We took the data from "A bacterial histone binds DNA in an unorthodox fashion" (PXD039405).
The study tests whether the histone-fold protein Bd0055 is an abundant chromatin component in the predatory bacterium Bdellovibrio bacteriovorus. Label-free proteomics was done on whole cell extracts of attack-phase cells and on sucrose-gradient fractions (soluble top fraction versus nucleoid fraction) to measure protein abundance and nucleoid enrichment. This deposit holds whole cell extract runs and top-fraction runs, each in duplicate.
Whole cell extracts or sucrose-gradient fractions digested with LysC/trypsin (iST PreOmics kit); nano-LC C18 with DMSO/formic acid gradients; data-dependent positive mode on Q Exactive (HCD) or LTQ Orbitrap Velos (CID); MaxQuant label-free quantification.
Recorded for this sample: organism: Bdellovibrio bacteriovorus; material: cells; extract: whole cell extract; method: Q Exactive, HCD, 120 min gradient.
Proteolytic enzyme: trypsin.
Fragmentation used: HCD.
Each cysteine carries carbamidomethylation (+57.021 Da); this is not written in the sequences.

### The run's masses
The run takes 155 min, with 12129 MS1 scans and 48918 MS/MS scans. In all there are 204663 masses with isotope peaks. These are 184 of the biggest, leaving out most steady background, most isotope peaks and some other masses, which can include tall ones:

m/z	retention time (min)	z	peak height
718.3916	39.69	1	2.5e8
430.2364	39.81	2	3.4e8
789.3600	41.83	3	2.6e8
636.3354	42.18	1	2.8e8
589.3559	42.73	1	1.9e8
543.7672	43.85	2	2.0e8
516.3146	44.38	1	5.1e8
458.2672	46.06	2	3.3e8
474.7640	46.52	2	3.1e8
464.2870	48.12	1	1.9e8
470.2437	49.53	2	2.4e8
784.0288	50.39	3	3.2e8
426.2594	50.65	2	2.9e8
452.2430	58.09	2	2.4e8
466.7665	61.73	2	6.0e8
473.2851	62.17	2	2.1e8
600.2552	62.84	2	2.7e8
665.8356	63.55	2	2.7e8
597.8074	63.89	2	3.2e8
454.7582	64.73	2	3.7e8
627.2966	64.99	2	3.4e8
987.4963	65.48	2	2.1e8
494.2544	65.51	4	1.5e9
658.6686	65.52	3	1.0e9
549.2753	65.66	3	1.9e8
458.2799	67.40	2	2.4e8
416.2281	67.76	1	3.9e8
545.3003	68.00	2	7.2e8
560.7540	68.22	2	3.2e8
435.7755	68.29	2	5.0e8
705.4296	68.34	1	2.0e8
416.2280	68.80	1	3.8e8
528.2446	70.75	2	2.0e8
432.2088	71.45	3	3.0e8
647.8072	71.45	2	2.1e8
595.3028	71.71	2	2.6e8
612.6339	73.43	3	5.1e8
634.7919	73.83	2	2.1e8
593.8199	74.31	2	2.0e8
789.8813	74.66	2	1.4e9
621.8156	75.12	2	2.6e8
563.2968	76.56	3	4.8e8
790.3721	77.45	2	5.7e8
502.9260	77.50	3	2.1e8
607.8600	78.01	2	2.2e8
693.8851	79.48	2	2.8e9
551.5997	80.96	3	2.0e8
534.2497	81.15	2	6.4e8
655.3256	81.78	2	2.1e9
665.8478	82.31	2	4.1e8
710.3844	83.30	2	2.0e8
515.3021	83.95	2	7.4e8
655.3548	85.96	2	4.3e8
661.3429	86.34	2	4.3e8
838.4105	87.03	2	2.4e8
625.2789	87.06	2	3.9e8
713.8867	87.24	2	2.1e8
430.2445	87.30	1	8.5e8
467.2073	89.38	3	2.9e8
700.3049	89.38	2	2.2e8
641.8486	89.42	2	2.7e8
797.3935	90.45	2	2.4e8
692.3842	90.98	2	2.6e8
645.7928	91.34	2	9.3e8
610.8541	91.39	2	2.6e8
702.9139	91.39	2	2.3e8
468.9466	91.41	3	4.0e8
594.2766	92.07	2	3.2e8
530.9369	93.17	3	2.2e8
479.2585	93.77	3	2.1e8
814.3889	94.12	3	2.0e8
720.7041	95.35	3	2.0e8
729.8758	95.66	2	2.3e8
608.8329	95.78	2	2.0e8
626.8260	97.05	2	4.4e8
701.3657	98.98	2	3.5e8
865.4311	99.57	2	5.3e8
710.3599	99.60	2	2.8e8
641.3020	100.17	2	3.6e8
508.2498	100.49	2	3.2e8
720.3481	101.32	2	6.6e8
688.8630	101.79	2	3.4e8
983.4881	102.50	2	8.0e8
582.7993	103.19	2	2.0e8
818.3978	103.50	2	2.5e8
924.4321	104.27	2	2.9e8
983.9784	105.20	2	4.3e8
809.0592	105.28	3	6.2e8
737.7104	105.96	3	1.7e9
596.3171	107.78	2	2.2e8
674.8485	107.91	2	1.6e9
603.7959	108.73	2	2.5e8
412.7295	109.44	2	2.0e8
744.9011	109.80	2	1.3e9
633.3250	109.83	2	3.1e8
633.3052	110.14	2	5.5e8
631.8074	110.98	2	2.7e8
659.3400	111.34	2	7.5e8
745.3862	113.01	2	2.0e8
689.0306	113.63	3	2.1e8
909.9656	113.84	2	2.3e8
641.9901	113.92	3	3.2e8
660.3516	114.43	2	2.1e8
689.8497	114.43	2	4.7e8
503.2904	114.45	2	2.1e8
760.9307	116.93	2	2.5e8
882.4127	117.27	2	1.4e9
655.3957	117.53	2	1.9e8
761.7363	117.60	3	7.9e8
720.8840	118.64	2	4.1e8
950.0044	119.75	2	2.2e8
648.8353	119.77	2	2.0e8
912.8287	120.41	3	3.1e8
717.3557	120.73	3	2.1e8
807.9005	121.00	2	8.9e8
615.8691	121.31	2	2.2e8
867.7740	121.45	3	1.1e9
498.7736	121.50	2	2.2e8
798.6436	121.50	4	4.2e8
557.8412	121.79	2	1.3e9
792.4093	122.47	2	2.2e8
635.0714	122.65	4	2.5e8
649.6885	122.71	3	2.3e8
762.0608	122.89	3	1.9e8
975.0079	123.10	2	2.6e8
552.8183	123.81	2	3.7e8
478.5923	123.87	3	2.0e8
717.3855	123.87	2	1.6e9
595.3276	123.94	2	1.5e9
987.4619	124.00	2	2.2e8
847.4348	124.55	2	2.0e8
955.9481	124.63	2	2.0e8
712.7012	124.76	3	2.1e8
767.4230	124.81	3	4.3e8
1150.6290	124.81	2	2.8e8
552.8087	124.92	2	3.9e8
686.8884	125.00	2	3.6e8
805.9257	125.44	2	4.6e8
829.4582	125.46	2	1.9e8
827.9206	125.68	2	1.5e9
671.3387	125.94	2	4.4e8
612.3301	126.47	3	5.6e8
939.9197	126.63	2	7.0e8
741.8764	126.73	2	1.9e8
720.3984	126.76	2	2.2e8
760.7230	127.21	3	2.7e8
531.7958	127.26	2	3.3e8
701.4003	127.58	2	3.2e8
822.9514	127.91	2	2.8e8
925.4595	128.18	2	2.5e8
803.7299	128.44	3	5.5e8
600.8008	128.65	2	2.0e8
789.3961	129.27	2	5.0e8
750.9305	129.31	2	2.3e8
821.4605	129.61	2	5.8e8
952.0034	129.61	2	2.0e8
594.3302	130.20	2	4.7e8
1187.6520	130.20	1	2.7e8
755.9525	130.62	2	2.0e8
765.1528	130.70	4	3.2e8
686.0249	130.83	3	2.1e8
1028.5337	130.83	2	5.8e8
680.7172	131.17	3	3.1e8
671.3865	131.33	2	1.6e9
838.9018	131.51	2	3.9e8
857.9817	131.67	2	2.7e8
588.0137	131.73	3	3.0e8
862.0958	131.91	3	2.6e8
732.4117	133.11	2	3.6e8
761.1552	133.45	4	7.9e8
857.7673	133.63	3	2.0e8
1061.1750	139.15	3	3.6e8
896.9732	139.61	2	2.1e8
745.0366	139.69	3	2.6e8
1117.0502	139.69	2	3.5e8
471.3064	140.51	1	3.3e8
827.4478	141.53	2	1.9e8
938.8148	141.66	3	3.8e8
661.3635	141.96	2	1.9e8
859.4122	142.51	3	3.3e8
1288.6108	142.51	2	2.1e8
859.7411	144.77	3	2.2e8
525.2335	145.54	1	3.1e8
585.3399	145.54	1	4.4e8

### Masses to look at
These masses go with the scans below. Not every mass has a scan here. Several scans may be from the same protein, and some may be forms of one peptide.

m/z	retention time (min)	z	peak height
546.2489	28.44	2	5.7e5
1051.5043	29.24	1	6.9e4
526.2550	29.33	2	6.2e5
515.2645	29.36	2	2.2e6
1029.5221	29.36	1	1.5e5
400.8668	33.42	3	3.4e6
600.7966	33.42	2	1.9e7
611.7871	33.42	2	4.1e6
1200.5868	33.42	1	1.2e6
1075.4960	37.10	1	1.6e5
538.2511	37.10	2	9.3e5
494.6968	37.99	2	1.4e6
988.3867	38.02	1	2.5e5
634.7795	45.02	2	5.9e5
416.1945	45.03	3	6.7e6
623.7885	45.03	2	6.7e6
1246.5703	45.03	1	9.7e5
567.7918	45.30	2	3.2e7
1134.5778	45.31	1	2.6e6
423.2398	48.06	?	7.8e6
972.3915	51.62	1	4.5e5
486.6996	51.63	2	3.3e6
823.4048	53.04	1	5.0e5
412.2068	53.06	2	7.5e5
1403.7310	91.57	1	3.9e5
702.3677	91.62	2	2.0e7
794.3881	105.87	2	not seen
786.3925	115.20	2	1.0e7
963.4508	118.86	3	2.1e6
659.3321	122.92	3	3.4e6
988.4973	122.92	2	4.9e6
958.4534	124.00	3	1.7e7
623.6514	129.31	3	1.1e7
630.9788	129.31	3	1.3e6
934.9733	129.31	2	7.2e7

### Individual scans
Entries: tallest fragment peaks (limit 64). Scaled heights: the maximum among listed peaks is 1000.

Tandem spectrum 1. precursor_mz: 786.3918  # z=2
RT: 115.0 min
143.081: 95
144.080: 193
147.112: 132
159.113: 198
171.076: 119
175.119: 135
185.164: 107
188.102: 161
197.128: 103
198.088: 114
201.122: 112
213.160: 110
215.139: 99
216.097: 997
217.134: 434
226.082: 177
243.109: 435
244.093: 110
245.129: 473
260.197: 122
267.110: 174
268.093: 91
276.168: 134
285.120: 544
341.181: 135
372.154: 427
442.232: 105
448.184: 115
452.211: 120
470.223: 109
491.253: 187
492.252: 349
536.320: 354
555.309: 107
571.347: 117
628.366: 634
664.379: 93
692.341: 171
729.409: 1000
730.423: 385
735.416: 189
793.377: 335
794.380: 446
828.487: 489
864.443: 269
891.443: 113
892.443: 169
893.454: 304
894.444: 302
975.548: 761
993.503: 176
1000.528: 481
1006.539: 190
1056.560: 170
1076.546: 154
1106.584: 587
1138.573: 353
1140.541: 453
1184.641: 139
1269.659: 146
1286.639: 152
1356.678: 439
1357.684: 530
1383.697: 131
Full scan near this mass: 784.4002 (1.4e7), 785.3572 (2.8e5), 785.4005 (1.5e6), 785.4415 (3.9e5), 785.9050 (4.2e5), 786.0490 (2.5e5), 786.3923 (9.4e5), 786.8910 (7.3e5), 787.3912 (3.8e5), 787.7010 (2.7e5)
Annotation:
147.112 → y1 +K
260.197 → y2 +I
571.347 → y5 +PDV
628.366 → y6 +G
729.409 → y7 +T
828.487 → y8 +V
975.548 → y9 +F
1106.584 → y10 +M
1269.659 → y11 +Y
1356.678 → y12 +S
216.097 → b2 +NT
198.088 → b2-H2O
285.120 → b3-H2O
448.184 → b4-H2O
188.102 → a2
1357.684 → y12 13C
Top candidate: NTSYMFVTGPDVIK
Probability: 0.99
From: Propionyl-CoA carboxylase beta chain (pccB, Q6MGR4)

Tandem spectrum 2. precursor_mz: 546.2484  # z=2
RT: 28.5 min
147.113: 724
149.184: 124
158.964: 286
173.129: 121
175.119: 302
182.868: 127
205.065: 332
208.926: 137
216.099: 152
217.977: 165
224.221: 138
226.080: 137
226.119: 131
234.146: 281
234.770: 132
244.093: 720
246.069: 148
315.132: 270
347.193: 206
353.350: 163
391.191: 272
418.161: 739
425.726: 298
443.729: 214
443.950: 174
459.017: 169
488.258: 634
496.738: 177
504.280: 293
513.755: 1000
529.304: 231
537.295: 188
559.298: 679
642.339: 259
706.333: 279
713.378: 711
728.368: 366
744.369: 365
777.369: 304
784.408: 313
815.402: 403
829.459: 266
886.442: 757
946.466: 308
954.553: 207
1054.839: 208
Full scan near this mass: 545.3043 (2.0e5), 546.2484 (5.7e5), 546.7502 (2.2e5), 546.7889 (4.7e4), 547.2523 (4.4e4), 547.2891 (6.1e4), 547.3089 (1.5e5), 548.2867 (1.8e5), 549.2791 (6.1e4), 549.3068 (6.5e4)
Annotation:
175.119 → y1 +R
488.258 → y6
559.298 → y7 +A
706.333 → y8 +M(ox)
777.369 → y9 +A
244.093 → b2 +NE
315.132 → b3 +A
784.408 → y10-CH4SO
226.080 → b2-H2O
216.099 → a2
Top candidate: NEAAM(ox)AGGGAAR
Probability: 0.99
From: Propionyl-CoA carboxylase beta chain (pccB, Q6MGR4)

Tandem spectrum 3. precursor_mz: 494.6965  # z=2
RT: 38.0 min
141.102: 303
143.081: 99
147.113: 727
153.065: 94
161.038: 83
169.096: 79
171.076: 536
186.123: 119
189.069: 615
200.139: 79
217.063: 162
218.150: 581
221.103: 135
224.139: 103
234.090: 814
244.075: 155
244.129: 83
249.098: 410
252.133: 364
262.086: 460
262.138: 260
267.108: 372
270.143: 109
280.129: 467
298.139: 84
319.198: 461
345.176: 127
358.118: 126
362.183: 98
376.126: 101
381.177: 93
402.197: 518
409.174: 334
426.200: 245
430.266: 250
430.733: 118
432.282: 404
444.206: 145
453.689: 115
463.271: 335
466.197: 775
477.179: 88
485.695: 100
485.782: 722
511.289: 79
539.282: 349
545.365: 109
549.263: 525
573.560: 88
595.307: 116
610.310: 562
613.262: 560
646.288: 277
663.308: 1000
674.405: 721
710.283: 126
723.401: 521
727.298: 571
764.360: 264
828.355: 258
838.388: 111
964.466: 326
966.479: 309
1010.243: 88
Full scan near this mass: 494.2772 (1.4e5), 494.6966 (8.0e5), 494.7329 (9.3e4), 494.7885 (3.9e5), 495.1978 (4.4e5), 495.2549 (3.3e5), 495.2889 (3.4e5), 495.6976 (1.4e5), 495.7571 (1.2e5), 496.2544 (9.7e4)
Annotation:
147.113 → y1 +K
262.138 → y2 +D
409.174 → y3 +M(ox)
466.197 → y4 +G
613.262 → y5 +F
727.298 → y6 +N
828.355 → y7 +T
262.086 → b2 +CT
376.126 → b3 +N
244.129 → y2-H2O
345.176 → y3-CH4SO
402.197 → y4-CH4SO
549.263 → y5-CH4SO
663.308 → y6-CH4SO
710.283 → y6-NH3
764.360 → y7-CH4SO
244.075 → b2-H2O
358.118 → b3-H2O
234.090 → a2
485.695 → parent-H2O(2+)
Top candidate: CTNFGM(ox)DK
Probability: 0.99
From: Propionyl-CoA carboxylase beta chain (pccB, Q6MGR4)

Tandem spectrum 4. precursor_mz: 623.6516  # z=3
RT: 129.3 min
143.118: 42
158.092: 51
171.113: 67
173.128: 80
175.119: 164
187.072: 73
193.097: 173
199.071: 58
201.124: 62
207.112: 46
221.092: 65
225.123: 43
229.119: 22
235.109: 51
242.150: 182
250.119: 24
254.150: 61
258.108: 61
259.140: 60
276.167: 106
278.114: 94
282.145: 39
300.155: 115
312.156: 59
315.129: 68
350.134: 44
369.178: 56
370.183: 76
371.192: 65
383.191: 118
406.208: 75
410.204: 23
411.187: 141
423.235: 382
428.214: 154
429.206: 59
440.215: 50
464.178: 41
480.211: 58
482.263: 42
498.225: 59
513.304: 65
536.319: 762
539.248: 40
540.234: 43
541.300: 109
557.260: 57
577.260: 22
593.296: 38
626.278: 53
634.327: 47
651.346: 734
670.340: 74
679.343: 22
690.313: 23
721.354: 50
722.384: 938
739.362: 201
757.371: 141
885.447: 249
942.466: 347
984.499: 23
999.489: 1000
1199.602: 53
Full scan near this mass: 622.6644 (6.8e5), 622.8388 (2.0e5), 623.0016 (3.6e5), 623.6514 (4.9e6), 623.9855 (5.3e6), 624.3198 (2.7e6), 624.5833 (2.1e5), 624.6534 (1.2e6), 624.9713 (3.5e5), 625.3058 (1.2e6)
Annotation:
175.119 → y1 +R
276.167 → y2 +T
423.235 → y3 +F
536.319 → y4 +I
651.346 → y5 +D
722.384 → y6 +A
885.447 → y7 +Y
942.466 → y8 +G
999.489 → y9 +G
1199.602 → y11 +SL
242.150 → b2 +IQ
371.192 → b3 +E
428.214 → b4 +G
541.300 → b5 +I
670.340 → b6 +E
757.371 → b7 +S
984.499 → b10 +LGG
158.092 → y1-NH3
259.140 → y2-NH3
406.208 → y3-NH3
225.123 → b2-NH3
410.204 → b4-H2O
411.187 → b4-NH3
739.362 → b7-H2O
513.304 → a5
143.118 → int. GI-CO
171.113 → int. GI
173.128 → int. SL-CO
187.072 → int. EG
193.097 → int. GY-CO
201.124 → int. SL
207.112 → int. YA-CO
221.092 → int. GY
229.119 → int. DI
235.109 → int. YA
258.108 → int. QE
278.114 → int. GGY
282.145 → int. EGI-H2O
300.155 → int. EGI
315.129 → int. QEG
350.134 → int. YAD
Top candidate: IQEGIESLGGYADIFTR
Probability: 0.99
From: Propionyl-CoA carboxylase beta chain (pccB, Q6MGR4)

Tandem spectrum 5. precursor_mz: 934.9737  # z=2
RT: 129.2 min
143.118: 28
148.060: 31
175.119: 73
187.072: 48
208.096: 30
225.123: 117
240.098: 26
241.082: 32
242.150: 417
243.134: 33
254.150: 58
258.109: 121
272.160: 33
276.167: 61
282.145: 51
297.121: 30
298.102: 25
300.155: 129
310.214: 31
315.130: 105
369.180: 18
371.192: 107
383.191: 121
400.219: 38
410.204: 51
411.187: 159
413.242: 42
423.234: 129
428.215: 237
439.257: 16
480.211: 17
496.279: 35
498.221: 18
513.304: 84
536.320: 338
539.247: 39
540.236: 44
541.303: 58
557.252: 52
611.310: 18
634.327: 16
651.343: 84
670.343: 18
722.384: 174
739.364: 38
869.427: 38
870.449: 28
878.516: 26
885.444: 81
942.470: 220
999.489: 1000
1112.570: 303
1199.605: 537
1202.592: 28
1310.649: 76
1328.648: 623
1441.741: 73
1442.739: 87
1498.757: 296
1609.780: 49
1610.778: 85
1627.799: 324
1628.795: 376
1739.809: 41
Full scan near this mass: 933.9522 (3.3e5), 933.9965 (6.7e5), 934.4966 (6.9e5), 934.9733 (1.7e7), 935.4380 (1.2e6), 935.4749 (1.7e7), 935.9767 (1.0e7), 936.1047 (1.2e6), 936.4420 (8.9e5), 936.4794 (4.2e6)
Same neutral mass as scan 4, at another charge and at about the same time. Recurring here: that scan's y3, y4, y5, y6, y7, y8, y9 and y11.
Annotation:
175.119 → y1 +R
276.167 → y2 +T
423.234 → y3 +F
536.320 → y4 +I
651.343 → y5 +D
722.384 → y6 +A
885.444 → y7 +Y
942.470 → y8 +G
999.489 → y9 +G
1112.570 → y10 +L
1199.605 → y11 +S
1328.648 → y12 +E
1441.741 → y13 +I
1498.757 → y14 +G
1627.799 → y15 +E
242.150 → b2 +IQ
371.192 → b3 +E
428.215 → b4 +G
541.303 → b5 +I
670.343 → b6 +E
870.449 → b8 +SL
1310.649 → y12-H2O
1609.780 → y15-H2O
1610.778 → y15-NH3
869.427 → y16-H2O(2+)
225.123 → b2-NH3
410.204 → b4-H2O
411.187 → b4-NH3
739.364 → b7-H2O
400.219 → a4
513.304 → a5
187.072 → int. EG
240.098 → int. QE-H2O
243.134 → int. IE
258.109 → int. QE
282.145 → int. EGI-H2O
297.121 → int. QEG-H2O
300.155 → int. EGI
315.130 → int. QEG
1442.739 → y13 13C
1628.795 → y15 13C
Top candidate: IQEGIESLGGYADIFTR
Probability: 0.99
From: Propionyl-CoA carboxylase beta chain (pccB, Q6MGR4)

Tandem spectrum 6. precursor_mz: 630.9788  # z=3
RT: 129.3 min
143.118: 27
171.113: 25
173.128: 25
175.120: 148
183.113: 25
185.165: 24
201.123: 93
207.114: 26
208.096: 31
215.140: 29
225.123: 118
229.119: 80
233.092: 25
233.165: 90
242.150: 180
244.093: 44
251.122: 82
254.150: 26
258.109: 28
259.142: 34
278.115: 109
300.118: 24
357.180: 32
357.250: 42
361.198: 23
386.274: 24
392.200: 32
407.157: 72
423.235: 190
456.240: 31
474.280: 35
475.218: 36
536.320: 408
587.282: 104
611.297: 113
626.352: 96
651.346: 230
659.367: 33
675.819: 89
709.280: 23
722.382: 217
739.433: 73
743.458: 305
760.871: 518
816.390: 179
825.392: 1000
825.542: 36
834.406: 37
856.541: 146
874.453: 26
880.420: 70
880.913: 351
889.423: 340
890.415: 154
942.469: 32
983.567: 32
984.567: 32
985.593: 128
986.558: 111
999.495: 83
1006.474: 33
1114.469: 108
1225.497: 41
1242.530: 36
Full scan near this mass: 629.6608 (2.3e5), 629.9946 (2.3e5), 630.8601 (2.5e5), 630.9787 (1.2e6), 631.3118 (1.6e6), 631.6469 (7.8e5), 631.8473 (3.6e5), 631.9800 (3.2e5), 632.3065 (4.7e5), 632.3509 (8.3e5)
Compared with scan 4, this peptide measures about 21.98 Da heavier. Recurring here: that scan's b2, y1, y3, y4, y5, y6, y8 and y9. Shifted by that mass: that scan's b10 to 1006.474.
Annotation:
175.120 → y1 +R
423.235 → y3 +FT
536.320 → y4 +I
651.346 → y5 +D
722.382 → y6 +A
942.469 → y8 +GY
999.495 → y9 +G
675.819 → y12(2+) +E(na)SL
760.871 → y14(2+) +GI
825.392 → y15(2+) +E
889.423 → y16(2+) +Q
242.150 → b2 +IQ
1006.474 → b10
259.142 → y2-NH3
816.390 → y15-H2O(2+)
880.420 → y16-H2O(2+)
880.913 → y16-NH3(2+)
225.123 → b2-NH3
143.118 → int. GI-CO
171.113 → int. GI
173.128 → int. SL-CO
183.113 → int. SL-H2O
201.123 → int. SL
229.119 → int. DI
258.109 → int. QE
278.115 → int. GGY
407.157 → int. GYAD
Top candidate: IQEGIESLGGYADIFTR plus a sodium ion in place of a proton (+21.982 Da), site not determined
Probability: 0.90
From: Propionyl-CoA carboxylase beta chain (pccB, Q6MGR4)

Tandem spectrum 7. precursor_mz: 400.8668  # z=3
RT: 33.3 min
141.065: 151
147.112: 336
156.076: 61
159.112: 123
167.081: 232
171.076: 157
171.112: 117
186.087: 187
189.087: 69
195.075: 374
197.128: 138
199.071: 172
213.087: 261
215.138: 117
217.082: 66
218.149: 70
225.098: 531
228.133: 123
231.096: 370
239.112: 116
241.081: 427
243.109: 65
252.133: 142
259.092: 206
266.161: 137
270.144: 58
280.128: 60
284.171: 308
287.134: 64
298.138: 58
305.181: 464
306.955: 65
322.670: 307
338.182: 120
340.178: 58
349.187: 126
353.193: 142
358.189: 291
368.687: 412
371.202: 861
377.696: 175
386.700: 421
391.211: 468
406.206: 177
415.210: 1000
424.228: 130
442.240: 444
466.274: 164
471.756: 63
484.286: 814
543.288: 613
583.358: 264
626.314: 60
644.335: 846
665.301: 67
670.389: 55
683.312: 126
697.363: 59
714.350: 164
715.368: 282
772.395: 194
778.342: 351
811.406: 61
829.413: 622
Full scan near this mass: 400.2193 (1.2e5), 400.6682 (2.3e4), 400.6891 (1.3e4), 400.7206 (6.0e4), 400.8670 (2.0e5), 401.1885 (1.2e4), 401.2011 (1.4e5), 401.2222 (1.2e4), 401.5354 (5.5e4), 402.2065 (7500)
Annotation:
147.112 → y1 +K
218.149 → y2 +A
305.181 → y3 +S
442.240 → y4 +H
543.288 → y5 +T
644.335 → y6 +T
322.670 → y6(2+)
715.368 → y7 +A
358.189 → y7(2+)
772.395 → y8 +G
386.700 → y8(2+)
829.413 → y9 +G
415.210 → y9(2+)
471.756 → y10(2+) +L
259.092 → b2 +EE
424.228 → y4-H2O
697.363 → y7-H2O
349.187 → y7-H2O(2+)
377.696 → y8-H2O(2+)
811.406 → y9-H2O
406.206 → y9-H2O(2+)
241.081 → b2-H2O
231.096 → a2
171.112 → int. LG
186.087 → int. GGA
225.098 → int. HS
228.133 → int. LGG
239.112 → int. TH
287.134 → int. GGAT
Top candidate: EELGGATTHSAK
Probability: 0.99
From: Propionyl-CoA carboxylase beta chain (pccB, Q6MGR4)
Likely interfering peptide: ESVLSHK (2+), giving b2 217.082, y2 284.171, y3 371.202, y4 484.286, y5 583.358, y6 670.389

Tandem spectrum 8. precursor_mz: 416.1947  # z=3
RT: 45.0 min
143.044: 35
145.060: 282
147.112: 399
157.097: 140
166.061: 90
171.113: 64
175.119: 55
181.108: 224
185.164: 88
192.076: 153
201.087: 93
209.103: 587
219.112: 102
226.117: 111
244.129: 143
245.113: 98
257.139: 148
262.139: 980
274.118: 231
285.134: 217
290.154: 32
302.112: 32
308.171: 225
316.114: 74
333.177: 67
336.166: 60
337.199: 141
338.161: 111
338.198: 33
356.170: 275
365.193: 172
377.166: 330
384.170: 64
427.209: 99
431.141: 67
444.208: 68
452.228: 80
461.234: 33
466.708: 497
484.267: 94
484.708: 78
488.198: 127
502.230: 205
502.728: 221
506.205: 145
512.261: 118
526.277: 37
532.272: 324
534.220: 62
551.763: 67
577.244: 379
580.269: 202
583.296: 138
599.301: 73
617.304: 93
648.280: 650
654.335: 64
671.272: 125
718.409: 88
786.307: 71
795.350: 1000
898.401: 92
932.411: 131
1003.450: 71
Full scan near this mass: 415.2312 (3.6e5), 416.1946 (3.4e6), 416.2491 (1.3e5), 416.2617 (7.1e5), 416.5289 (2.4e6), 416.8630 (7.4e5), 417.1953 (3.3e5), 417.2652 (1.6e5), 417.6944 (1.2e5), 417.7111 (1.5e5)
Annotation:
147.112 → y1 +K
262.139 → y2 +D
377.166 → y3 +D
506.205 → y4 +E
577.244 → y5 +A
648.280 → y6 +A
795.350 → y7 +F
932.411 → y8 +H
466.708 → y8(2+)
1003.450 → y9 +A
502.230 → y9(2+)
551.763 → y10(2+) +V
580.269 → y11(2+) +G
145.060 → b2 +SG
244.129 → b3 +V
452.228 → b5 +AH
599.301 → b6 +F
245.113 → y2-NH3
488.198 → y4-H2O
226.117 → b3-H2O
157.097 → int. GV
171.113 → int. VA
181.108 → int. AH-CO
201.087 → int. AE
209.103 → int. AH
219.112 → int. FA
257.139 → int. HF-CO
285.134 → int. HF
308.171 → int. VAH
316.114 → int. AED
356.170 → int. AHF
365.193 → int. GVAH
427.209 → int. AHFA
431.141 → int. AEDD
502.728 → y9(2+) 13C
Top candidate: SGVAHFAAEDDK
Probability: 0.99
From: Propionyl-CoA carboxylase beta chain (pccB, Q6MGR4)

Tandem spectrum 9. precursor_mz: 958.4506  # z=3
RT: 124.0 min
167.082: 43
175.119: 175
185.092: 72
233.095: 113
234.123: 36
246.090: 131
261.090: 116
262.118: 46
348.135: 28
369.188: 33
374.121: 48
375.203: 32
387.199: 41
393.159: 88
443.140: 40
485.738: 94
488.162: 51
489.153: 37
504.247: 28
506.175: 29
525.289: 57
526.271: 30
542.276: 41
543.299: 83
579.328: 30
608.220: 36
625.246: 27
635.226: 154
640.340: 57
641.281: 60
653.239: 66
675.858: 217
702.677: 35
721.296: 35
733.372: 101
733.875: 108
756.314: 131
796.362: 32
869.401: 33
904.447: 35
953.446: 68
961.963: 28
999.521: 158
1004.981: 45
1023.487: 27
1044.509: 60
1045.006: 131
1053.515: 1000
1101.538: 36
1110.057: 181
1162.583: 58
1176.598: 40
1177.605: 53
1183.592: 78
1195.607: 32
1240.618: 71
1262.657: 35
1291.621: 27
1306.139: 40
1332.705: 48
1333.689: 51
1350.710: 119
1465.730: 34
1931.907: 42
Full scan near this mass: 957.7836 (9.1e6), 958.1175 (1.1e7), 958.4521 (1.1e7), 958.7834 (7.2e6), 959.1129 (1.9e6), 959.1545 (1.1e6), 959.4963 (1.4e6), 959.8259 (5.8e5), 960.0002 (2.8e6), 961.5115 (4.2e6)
Annotation:
175.119 → y1 +R
387.199 → y3 +PD
543.299 → y4 +R
485.738 → y8(2+)
542.276 → y9(2+) +L
640.340 → y11(2+) +PV
1350.710 → y12 +A
675.858 → y12(2+)
1465.730 → y13 +D
733.372 → y13(2+)
904.447 → y16(2+) +NLD
1004.981 → y18(2+) +SN
1053.515 → y19(2+) +P
1110.057 → y20(2+) +L
1183.592 → y21(2+) +F
1240.618 → y22(2+) +N
1306.139 → y23(2+) +M
261.090 → b2 +EM
506.175 → b4 +MN
653.239 → b5 +F
1291.621 → b23(2+)
369.188 → y3-H2O
525.289 → y4-H2O
526.271 → y4-NH3
953.446 → y8-NH3
1262.657 → y11-NH3
1332.705 → y12-H2O
1333.689 → y12-NH3
1044.509 → y19-H2O(2+)
1045.006 → y19-NH3(2+)
1101.538 → y20-NH3(2+)
374.121 → b3-H2O
488.162 → b4-H2O
489.153 → b4-NH3
635.226 → b5-H2O
233.095 → a2
625.246 → a5
167.082 → int. PS-H2O
185.092 → int. PS
234.123 → int. NF-CO
246.090 → int. MN
262.118 → int. NF
375.203 → int. NFL
393.159 → int. MNF
733.875 → y13(2+) 13C
Top candidate: EMMNFLPSNNLDDAPVLPTNDRPDR via the M+2 peak
Probability: 0.99
From: Propionyl-CoA carboxylase beta chain (pccB, Q6MGR4)

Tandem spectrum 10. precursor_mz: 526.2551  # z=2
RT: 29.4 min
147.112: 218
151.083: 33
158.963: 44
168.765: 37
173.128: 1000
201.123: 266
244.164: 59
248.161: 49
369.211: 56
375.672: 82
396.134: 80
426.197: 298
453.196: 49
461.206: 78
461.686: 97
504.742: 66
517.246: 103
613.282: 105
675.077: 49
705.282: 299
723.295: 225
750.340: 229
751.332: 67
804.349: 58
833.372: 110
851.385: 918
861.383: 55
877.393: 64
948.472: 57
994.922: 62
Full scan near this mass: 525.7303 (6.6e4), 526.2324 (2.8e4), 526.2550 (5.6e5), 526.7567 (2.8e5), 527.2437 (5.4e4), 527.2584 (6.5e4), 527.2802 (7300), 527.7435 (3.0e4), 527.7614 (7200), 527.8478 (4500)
Annotation:
147.112 → y1 +K
248.161 → y2 +T
613.282 → y5 +E(na)DV
750.340 → y6 +H
375.672 → y6(2+)
851.385 → y7 +T
426.197 → y7(2+)
201.123 → b2 +TV
705.282 → b6
804.349 → b7 +V
453.196 → b8(2+) +T
833.372 → y7-H2O
173.128 → a2
517.246 → parent-H2O(2+)
Top candidate: TVTHEDVTK and a sodium ion in place of a proton (+21.982 Da), position not fixed by the fragments
Probability: 0.90
From: Propionyl-CoA carboxylase beta chain (pccB, Q6MGR4)

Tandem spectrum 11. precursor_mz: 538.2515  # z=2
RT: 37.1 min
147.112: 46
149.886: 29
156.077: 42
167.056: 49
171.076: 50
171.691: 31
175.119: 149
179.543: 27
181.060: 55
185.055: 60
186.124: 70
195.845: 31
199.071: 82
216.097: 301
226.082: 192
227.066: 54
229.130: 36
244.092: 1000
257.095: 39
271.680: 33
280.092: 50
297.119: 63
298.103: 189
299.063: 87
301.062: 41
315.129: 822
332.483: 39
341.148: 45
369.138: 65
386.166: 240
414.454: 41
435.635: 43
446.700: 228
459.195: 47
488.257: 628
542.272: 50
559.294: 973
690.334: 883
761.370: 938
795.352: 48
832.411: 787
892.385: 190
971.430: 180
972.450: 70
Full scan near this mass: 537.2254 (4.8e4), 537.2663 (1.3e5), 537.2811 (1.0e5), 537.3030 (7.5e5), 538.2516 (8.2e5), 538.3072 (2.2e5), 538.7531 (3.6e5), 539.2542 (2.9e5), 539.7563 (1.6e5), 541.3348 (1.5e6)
Compared with scan 2, the neutral mass is about 15.99 Da lighter. The peaks in common include scan 2's b2, b3, y1, y6 and y7. Moved by the same mass: that scan's y8 to 690.334, y9 to 761.370.
Annotation:
175.119 → y1 +R
488.257 → y6
559.294 → y7 +A
690.334 → y8 +M
761.370 → y9 +A
832.411 → y10 +A
244.092 → b2 +NE
315.129 → b3 +A
386.166 → b4 +A
229.130 → y2-NH3
542.272 → y7-NH3
226.082 → b2-H2O
227.066 → b2-NH3
297.119 → b3-H2O
298.103 → b3-NH3
369.138 → b4-NH3
216.097 → a2
Top candidate: NEAAMAGGGAAR
Probability: 0.99
From: Propionyl-CoA carboxylase beta chain (pccB, Q6MGR4)

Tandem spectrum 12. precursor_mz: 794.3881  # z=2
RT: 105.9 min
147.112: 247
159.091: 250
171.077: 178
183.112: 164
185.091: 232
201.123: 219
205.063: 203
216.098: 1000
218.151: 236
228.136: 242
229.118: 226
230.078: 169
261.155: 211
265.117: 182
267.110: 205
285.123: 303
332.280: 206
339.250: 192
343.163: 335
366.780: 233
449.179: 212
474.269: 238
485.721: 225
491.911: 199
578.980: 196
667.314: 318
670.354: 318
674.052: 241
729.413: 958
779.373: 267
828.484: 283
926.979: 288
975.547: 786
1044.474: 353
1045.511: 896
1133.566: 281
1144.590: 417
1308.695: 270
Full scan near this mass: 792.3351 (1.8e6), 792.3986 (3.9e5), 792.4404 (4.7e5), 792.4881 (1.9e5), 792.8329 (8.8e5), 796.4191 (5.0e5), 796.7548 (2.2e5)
Against scan 1, this peptide measures about 15.99 Da heavier. Recurring here: that scan's b2, y1, y7, y8 and y9.
Annotation:
147.112 → y1 +K
729.413 → y7
828.484 → y8 +V
975.547 → y9 +F
216.098 → b2 +NT
285.123 → b3-H2O
Top candidate: NTSYM(ox)FVTGPDVIK
Probability: 0.90
From: Propionyl-CoA carboxylase beta chain (pccB, Q6MGR4)

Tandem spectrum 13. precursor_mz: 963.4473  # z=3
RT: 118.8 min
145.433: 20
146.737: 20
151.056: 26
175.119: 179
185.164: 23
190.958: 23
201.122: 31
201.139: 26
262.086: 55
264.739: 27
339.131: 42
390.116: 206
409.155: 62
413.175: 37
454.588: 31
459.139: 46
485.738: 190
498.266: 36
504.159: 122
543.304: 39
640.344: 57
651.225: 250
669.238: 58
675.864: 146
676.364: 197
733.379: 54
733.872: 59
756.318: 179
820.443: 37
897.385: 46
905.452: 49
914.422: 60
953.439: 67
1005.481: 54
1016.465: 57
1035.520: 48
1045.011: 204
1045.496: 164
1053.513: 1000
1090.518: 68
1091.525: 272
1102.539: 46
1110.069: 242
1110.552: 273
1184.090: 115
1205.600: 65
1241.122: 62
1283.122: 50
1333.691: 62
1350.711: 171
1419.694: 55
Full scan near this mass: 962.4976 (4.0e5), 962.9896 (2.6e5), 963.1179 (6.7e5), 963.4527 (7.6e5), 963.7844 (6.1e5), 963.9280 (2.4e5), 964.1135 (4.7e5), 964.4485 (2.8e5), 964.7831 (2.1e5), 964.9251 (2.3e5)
Annotation:
175.119 → y1 +R
543.304 → y4 +RPD
485.738 → y8(2+)
640.344 → y11(2+) +PVL
1350.711 → y12 +A
675.864 → y12(2+)
733.379 → y13(2+) +D
1005.481 → y18(2+)
1110.552 → y20(2+) +LP
1184.090 → y21(2+) +F
1241.122 → y22(2+) +N
669.238 → b5
953.439 → y8-NH3
1333.691 → y12-NH3
1045.011 → y19-H2O(2+)
1045.496 → y19-NH3(2+)
390.116 → b3-H2O
504.159 → b4-H2O
651.225 → b5-H2O
262.086 → int. M(ox)N
409.155 → int. M(ox)NF
676.364 → y12(2+) 13C
Top candidate: EMM(ox)NFLPSN(deam)NLDDAPVLPTNDRPDR
Probability: 0.25
Other possibilities: EM(ox)MNFLPSN(deam)NLDDAPVLPTNDRPDR, probability 0.25; EM(ox)MNFLPSNN(deam)LDDAPVLPTNDRPDR, probability 0.25
Positional isomers that this scan does not fully resolve.
From: Propionyl-CoA carboxylase beta chain (pccB, Q6MGR4), if the peptide is right

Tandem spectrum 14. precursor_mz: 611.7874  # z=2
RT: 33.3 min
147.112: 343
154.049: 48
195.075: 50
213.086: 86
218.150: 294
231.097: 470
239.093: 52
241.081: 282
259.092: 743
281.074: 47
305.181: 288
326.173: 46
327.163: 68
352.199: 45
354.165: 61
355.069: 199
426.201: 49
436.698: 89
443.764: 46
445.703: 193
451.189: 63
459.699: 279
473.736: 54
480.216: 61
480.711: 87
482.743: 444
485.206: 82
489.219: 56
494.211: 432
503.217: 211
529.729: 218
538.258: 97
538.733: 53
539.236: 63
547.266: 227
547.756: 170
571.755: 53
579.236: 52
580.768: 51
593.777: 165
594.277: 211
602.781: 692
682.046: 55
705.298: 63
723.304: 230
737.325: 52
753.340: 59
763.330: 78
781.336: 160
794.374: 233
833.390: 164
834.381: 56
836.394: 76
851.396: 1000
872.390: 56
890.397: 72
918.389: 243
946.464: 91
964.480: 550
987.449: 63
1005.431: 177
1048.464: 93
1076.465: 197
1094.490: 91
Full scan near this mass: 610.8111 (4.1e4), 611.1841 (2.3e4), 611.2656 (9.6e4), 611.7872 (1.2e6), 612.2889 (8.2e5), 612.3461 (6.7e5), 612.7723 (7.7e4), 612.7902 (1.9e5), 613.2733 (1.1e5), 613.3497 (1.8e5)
Annotation: nothing assigned
Top candidate: unknown

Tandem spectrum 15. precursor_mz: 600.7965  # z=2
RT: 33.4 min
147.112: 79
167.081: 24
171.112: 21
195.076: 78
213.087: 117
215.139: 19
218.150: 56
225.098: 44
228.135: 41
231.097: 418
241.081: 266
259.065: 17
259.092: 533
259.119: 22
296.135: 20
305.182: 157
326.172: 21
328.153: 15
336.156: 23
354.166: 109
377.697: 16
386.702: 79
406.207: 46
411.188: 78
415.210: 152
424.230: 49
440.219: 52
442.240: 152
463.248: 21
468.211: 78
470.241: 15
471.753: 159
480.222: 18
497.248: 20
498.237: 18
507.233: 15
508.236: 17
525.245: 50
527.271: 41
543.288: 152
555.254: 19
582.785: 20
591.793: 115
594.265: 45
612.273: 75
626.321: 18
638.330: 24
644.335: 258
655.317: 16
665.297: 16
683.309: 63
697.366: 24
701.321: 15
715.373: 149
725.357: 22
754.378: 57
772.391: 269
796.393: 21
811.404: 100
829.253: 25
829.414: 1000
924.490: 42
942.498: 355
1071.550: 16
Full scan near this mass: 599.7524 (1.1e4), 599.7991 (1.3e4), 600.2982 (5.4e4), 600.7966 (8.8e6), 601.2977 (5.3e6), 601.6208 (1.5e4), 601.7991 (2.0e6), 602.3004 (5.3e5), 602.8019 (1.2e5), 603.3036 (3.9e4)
The same neutral mass as scan 7, at another charge and at about the same time. Shared peaks include that scan's y5, y6, y7, y8, y8(2+), y9, y9(2+) and y10(2+).
Annotation:
147.112 → y1 +K
218.150 → y2 +A
305.182 → y3 +S
442.240 → y4 +H
543.288 → y5 +T
644.335 → y6 +T
715.373 → y7 +A
772.391 → y8 +G
386.702 → y8(2+)
829.414 → y9 +G
415.210 → y9(2+)
942.498 → y10 +L
471.753 → y10(2+)
1071.550 → y11 +E
259.092 → b2 +EE
424.230 → y4-H2O
626.321 → y6-H2O
697.366 → y7-H2O
754.378 → y8-H2O
377.697 → y8-H2O(2+)
811.404 → y9-H2O
406.207 → y9-H2O(2+)
924.490 → y10-H2O
527.271 → y11-H2O(2+)
241.081 → b2-H2O
354.166 → b3-H2O
411.188 → b4-H2O
468.211 → b5-H2O
231.097 → a2
591.793 → parent-H2O(2+)
171.112 → int. LG
225.098 → int. HS
228.135 → int. LGG
296.135 → int. HSA
Top candidate: EELGGATTHSAK
Probability: 0.99
From: Propionyl-CoA carboxylase beta chain (pccB, Q6MGR4)

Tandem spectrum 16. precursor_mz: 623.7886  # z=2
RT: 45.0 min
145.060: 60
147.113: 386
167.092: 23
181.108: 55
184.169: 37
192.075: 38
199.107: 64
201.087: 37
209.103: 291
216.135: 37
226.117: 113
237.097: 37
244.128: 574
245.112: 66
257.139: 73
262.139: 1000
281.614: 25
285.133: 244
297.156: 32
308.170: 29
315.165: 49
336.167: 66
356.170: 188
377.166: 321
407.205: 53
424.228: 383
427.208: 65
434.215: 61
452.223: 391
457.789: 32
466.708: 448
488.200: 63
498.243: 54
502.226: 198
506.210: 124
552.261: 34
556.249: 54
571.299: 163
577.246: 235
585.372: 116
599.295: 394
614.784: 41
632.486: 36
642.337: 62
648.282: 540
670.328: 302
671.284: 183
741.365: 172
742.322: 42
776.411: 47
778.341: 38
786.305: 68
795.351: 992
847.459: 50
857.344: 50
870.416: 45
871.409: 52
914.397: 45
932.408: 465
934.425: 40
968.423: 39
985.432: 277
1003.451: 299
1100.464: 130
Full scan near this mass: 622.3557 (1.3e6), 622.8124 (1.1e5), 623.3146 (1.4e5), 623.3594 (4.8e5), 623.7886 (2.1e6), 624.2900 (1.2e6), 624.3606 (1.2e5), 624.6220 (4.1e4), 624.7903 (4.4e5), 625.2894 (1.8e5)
The same neutral mass as scan 8, at another charge and at about the same time. Shared peaks include that scan's y4, y5, y6, y7, y8, y8(2+), y9 and y9(2+).
Annotation:
147.113 → y1 +K
262.139 → y2 +D
377.166 → y3 +D
506.210 → y4 +E
577.246 → y5 +A
648.282 → y6 +A
795.351 → y7 +F
932.408 → y8 +H
466.708 → y8(2+)
1003.451 → y9 +A
502.226 → y9(2+)
145.060 → b2 +SG
244.128 → b3 +V
315.165 → b4 +A
452.223 → b5 +H
599.295 → b6 +F
670.328 → b7 +A
741.365 → b8 +A
870.416 → b9 +E
985.432 → b10 +D
1100.464 → b11 +D
245.112 → y2-NH3
488.200 → y4-H2O
914.397 → y8-H2O
226.117 → b3-H2O
297.156 → b4-H2O
434.215 → b5-H2O
216.135 → a3
424.228 → a5
571.299 → a6
642.337 → a7
614.784 → parent-H2O(2+)
181.108 → int. AH-CO
201.087 → int. AE
209.103 → int. AH
257.139 → int. HF-CO
285.133 → int. HF
308.170 → int. VAH
356.170 → int. AHF
427.208 → int. AHFA
Top candidate: SGVAHFAAEDDK
Probability: 0.99
From: Propionyl-CoA carboxylase beta chain (pccB, Q6MGR4)

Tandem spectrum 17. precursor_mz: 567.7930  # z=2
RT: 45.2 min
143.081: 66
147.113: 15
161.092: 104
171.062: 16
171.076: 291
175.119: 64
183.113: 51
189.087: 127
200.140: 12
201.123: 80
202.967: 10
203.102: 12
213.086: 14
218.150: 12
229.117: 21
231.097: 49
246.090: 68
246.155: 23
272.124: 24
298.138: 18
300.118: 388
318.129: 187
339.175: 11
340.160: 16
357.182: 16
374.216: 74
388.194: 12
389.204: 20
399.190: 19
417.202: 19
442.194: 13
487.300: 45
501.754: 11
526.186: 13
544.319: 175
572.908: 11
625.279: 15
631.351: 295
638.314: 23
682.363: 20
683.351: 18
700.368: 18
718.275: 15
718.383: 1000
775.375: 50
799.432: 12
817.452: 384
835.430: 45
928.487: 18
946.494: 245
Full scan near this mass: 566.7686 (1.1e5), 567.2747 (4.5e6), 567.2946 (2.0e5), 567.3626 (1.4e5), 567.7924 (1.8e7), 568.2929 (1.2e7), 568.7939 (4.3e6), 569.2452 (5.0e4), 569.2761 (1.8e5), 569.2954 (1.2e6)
Annotation:
175.119 → y1 +R
246.155 → y2 +A
374.216 → y3 +Q
487.300 → y4 +I
544.319 → y5 +G
631.351 → y6 +S
718.383 → y7 +S
817.452 → y8 +V
946.494 → y9 +E
189.087 → b2 +ST
318.129 → b3 +E
417.202 → b4 +V
700.368 → y7-H2O
928.487 → y9-H2O
171.076 → b2-H2O
300.118 → b3-H2O
399.190 → b4-H2O
161.092 → a2
389.204 → a4
201.123 → int. EV-CO
203.102 → int. TE-CO
213.086 → int. TE-H2O
229.117 → int. EV
231.097 → int. TE
Top candidate: STEVSSGIQAR
Probability: 0.99
From: Propionyl-CoA carboxylase beta chain (pccB, Q6MGR4)

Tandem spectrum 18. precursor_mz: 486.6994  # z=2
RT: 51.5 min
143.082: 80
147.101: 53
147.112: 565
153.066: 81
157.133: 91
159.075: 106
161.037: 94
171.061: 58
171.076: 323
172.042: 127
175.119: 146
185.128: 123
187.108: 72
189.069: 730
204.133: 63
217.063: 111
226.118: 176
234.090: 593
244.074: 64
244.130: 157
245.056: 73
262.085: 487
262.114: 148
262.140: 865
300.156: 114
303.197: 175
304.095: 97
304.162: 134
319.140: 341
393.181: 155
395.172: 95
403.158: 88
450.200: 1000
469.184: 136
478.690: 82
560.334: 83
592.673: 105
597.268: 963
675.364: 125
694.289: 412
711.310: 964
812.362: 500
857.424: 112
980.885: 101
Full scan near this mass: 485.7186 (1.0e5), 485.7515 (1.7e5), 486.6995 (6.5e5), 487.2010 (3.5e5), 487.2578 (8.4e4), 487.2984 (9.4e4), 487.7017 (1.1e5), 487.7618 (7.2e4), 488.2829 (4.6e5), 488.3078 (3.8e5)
Against scan 3, the neutral mass is about 15.99 Da lighter. Shared peaks include scan 3's b2, y1 and y2. Shifted by that mass: scan 3's y3 to 393.181, y4 to 450.200, y5 to 597.268, y6 to 711.310, y7 to 812.362.
Annotation:
147.112 → y1 +K
262.140 → y2 +D
393.181 → y3 +M
450.200 → y4 +G
597.268 → y5 +F
711.310 → y6 +N
812.362 → y7 +T
262.085 → b2 +CT
244.130 → y2-H2O
694.289 → y6-NH3
244.074 → b2-H2O
234.090 → a2
189.069 → int. GM
304.095 → int. GMD
319.140 → int. NFG
Top candidate: CTNFGMDK
Probability: 0.99
From: Propionyl-CoA carboxylase beta chain (pccB, Q6MGR4)

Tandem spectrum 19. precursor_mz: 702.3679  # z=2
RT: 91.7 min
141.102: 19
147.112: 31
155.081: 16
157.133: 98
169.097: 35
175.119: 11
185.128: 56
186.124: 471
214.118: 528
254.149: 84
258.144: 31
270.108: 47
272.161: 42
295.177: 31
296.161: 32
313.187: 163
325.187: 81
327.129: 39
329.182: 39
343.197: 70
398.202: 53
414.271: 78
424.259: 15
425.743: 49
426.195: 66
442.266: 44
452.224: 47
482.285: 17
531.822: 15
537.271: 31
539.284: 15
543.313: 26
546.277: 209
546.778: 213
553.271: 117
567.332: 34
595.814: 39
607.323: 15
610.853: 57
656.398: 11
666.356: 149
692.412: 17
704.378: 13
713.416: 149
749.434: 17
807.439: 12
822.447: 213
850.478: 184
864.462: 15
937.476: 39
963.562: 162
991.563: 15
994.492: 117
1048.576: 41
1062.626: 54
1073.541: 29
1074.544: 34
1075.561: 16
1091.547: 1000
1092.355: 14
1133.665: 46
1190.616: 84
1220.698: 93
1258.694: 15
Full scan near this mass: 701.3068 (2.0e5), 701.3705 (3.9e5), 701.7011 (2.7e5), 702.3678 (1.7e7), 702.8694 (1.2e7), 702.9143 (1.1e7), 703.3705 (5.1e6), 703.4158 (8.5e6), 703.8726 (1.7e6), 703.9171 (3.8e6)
Annotation:
175.119 → y1 +R
452.224 → y4 +GYG
553.271 → y5 +T
666.356 → y6 +I
822.447 → y8 +GV
937.476 → y9 +D
994.492 → y10 +G
1091.547 → y11 +P
546.277 → y11(2+)
1190.616 → y12 +V
595.814 → y12(2+)
214.118 → b2 +NV
313.187 → b3 +V
1073.541 → y11-H2O
537.271 → y11-H2O(2+)
295.177 → b3-H2O
296.161 → b3-NH3
186.124 → a2
155.081 → int. PG
254.149 → int. VPG
270.108 → int. PGD
327.129 → int. PGDG
426.195 → int. PGDGV
539.284 → int. PGDGVI
546.778 → y11(2+) 13C
1074.544 → y11-H2O 13C
Top candidate: NVVPGDGVITGYGR
Probability: 0.99
From: Propionyl-CoA carboxylase beta chain (pccB, Q6MGR4)
Likely interfering peptide: AISAVIHGLEGPIK (2+), giving y1 147.112, b2 185.128, b3 272.161, b4 343.197, y4 414.271, b5 442.266, y5 543.313, y6 656.398, b7 692.412, y7 713.416, b8 749.434, y8 850.478, y9 963.562, b11 1048.576, y10 1062.626, y11 1133.665, y12 1220.698

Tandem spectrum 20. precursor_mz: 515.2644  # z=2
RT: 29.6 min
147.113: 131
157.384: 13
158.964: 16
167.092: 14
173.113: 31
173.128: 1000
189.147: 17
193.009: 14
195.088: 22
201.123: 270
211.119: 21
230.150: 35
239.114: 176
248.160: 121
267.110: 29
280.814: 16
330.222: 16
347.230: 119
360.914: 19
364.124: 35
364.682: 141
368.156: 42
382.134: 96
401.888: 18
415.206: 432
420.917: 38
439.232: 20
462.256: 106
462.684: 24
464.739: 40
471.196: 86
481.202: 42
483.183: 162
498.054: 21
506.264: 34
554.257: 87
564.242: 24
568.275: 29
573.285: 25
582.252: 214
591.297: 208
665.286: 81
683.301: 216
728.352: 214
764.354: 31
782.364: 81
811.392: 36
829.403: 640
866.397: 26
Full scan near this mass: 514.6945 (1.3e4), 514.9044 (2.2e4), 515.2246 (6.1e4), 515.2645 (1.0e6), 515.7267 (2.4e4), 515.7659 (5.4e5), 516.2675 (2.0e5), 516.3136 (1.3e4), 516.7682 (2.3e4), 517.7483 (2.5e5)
Compared with scan 10, this peptide measures about 21.98 Da lighter. Shared peaks include that scan's b2, y1 and y2. Moved by the same mass, divided by the ion's charge: scan 10's b6 to 683.301, b7 to 782.364, y5 to 591.297, y6 to 728.352, y6(2+) to 364.682.
Annotation:
147.113 → y1 +K
248.160 → y2 +T
347.230 → y3 +V
462.256 → y4 +D
591.297 → y5 +E
728.352 → y6 +H
364.682 → y6(2+)
829.403 → y7 +T
415.206 → y7(2+)
464.739 → y8(2+) +V
201.123 → b2 +TV
439.232 → b4 +TH
568.275 → b5 +E
683.301 → b6 +D
782.364 → b7 +V
230.150 → y2-H2O
573.285 → y5-H2O
811.392 → y7-H2O
665.286 → b6-H2O
764.354 → b7-H2O
173.128 → a2
211.119 → int. TH-CO
239.114 → int. TH
267.110 → int. HE
364.124 → int. HED-H2O
368.156 → int. THE
382.134 → int. HED
481.202 → int. HEDV
483.183 → int. THED
Top candidate: TVTHEDVTK
Probability: 0.99
From: Propionyl-CoA carboxylase beta chain (pccB, Q6MGR4)

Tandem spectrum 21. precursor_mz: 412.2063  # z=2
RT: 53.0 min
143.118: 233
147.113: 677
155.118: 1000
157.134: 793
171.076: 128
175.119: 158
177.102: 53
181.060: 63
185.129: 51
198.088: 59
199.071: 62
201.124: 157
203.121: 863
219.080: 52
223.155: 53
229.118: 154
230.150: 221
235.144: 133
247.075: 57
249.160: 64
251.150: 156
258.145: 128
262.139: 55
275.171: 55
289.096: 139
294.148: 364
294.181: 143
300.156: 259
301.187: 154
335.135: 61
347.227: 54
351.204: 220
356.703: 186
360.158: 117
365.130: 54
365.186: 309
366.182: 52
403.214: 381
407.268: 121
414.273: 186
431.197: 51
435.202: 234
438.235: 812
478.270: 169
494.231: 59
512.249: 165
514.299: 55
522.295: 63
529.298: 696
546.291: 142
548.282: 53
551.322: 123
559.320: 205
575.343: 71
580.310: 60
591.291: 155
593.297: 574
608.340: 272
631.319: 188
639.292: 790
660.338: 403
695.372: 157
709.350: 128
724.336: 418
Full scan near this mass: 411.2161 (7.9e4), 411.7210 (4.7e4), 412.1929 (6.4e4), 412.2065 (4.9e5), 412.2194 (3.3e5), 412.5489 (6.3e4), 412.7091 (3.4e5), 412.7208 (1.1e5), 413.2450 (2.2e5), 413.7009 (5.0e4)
Annotation:
147.113 → y1 +K
294.148 → y2 +M(ox)
365.186 → y3 +A
478.270 → y4 +L
593.297 → y5 +D
724.336 → y6 +M
230.150 → y2-CH4SO
301.187 → y3-CH4SO
414.273 → y4-CH4SO
529.298 → y5-CH4SO
660.338 → y6-CH4SO
512.249 → b5-H2O
203.121 → a2
300.156 → int. DLA
360.158 → int. MDL
431.197 → int. MDLA
Top candidate: VMDLAM(ox)K
Probability: 0.85
Other possibilities: VMDLSMK, probability 0.10
More than one peptide fits the precursor and some of the fragments.
From: Propionyl-CoA carboxylase beta chain (pccB, Q6MGR4)
Likely interfering peptide: QSGLSGFK (2+), giving y2 294.181, y3 351.204, y4 438.235, y5 551.322, y6 608.340, y7 695.372

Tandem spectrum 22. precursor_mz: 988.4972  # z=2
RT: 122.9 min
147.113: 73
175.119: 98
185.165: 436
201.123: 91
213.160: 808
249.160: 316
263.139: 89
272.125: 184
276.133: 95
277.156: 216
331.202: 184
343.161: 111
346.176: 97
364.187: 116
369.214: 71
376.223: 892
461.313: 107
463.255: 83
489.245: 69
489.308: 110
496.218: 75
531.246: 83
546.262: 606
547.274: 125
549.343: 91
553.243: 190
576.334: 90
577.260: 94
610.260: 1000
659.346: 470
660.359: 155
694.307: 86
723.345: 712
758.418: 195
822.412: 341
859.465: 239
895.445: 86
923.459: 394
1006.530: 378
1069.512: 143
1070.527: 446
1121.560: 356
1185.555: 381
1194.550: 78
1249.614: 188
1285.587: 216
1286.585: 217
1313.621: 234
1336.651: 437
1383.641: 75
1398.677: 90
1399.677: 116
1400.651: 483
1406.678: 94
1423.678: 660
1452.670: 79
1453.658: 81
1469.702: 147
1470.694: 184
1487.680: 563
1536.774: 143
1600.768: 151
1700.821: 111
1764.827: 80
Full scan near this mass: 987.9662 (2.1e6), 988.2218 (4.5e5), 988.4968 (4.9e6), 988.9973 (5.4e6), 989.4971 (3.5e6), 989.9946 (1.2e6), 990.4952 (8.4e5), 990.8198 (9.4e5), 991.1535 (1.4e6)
Annotation:
175.119 → y1 +R
496.218 → y4 +SM(ox)S
553.243 → y5 +G
610.260 → y6 +G
723.345 → y7 +I
822.412 → y8 +V
923.459 → y9 +T
1070.527 → y10 +F
1185.555 → y11 +D
1313.621 → y12 +Q
1400.651 → y13 +S
1487.680 → y14 +S
1600.768 → y15 +L
213.160 → b2 +LV
376.223 → b3 +Y
489.308 → b4 +L
576.334 → b5 +S
546.262 → y6-CH4SO
659.346 → y7-CH4SO
758.418 → y8-CH4SO
859.465 → y9-CH4SO
1006.530 → y10-CH4SO
1121.560 → y11-CH4SO
1249.614 → y12-CH4SO
1336.651 → y13-CH4SO
1423.678 → y14-CH4SO
185.165 → a2
461.313 → a4
201.123 → int. LS
249.160 → int. YL-CO
263.139 → int. VY
277.156 → int. YL
346.176 → int. YLS-H2O
364.187 → int. YLS
463.255 → int. VYLS
Top candidate: LVYLSSQDFTVIGGSM(ox)SR
Probability: 0.99
From: Propionyl-CoA carboxylase beta chain (pccB, Q6MGR4)

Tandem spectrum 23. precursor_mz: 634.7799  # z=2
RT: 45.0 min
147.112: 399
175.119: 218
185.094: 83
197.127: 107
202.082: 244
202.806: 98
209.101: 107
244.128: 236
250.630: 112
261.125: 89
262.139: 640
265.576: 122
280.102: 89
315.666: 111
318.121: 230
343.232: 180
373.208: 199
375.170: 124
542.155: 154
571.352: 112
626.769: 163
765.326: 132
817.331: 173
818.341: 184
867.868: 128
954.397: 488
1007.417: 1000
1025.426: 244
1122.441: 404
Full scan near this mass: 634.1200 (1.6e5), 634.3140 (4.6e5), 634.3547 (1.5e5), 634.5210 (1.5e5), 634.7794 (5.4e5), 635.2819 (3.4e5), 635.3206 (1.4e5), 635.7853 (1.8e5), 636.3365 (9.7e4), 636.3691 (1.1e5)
Annotation:
147.112 → y1 +K
262.139 → y2 +D
817.331 → y7
954.397 → y8 +H
1025.426 → y9 +A
244.128 → b3 +SGV
1007.417 → b10
1122.441 → b11 +D
209.101 → int. AH
Top candidate: SGVAHFAAEDDK and a sodium ion in place of a proton (+21.982 Da), position not fixed by the fragments
Probability: 0.40
From: Propionyl-CoA carboxylase beta chain (pccB, Q6MGR4), if the peptide is right

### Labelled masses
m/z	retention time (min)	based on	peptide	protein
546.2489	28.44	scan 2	NEAAM(ox)AGGGAAR	pccB
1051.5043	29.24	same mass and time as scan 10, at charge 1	TVTHEDVTK with a sodium ion in place of a proton (+21.982 Da) (unlocalised)	pccB
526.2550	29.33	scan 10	TVTHEDVTK with a sodium ion in place of a proton (+21.982 Da); the site is not settled	pccB
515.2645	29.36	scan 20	TVTHEDVTK	pccB
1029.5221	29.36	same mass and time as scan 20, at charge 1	TVTHEDVTK	pccB
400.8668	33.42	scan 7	EELGGATTHSAK	pccB
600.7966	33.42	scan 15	EELGGATTHSAK	pccB
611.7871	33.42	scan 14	unlabelled	-
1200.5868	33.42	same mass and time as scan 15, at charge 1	EELGGATTHSAK	pccB
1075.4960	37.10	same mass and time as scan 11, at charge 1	NEAAMAGGGAAR	pccB
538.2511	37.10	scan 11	NEAAMAGGGAAR	pccB
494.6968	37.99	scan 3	CTNFGM(ox)DK	pccB
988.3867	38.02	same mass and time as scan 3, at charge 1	CTNFGM(ox)DK	pccB
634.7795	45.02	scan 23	SGVAHFAAEDDK + a sodium ion in place of a proton (+21.982 Da) (site open) (only a guess)	pccB, if the peptide is right
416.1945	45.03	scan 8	SGVAHFAAEDDK	pccB
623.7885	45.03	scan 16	SGVAHFAAEDDK	pccB
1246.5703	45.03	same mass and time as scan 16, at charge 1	SGVAHFAAEDDK	pccB
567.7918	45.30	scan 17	STEVSSGIQAR	pccB
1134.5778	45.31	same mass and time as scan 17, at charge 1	STEVSSGIQAR	pccB
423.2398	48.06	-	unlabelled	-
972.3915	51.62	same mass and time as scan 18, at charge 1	CTNFGMDK	pccB
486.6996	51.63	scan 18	CTNFGMDK	pccB
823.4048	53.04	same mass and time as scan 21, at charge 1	VMDLAM(ox)K	pccB
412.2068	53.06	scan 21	VMDLAM(ox)K	pccB
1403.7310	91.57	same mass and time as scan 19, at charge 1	NVVPGDGVITGYGR	pccB
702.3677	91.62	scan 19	NVVPGDGVITGYGR	pccB
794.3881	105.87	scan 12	NTSYM(ox)FVTGPDVIK	pccB
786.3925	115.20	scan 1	NTSYMFVTGPDVIK	pccB
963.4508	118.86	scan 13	EMM(ox)NFLPSN(deam)NLDDAPVLPTNDRPDR (only a guess)	pccB, if the peptide is right
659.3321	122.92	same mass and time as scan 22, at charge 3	LVYLSSQDFTVIGGSM(ox)SR	pccB
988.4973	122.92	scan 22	LVYLSSQDFTVIGGSM(ox)SR	pccB
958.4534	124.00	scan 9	EMMNFLPSNNLDDAPVLPTNDRPDR via the M+2 peak	pccB
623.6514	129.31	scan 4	IQEGIESLGGYADIFTR	pccB
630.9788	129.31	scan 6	IQEGIESLGGYADIFTR, carrying a sodium ion in place of a proton (+21.982 Da) at an undetermined site	pccB
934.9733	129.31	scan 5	IQEGIESLGGYADIFTR	pccB

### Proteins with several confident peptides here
- Scans 1, 2, 3, 4, 5, 6, 7, 8, 9, 10, 11, 12, 15, 16, 17, 18, 19, 20, 21 and 22: 12 peptides of Propionyl-CoA carboxylase beta chain (pccB, Q6MGR4). These scans cover residues 2-12, 20-31, 67-88, 93-110, 119-125, 141-157, 194-240 and 248-272 of its 522 residues. Scans 13 and 23 may belong here too.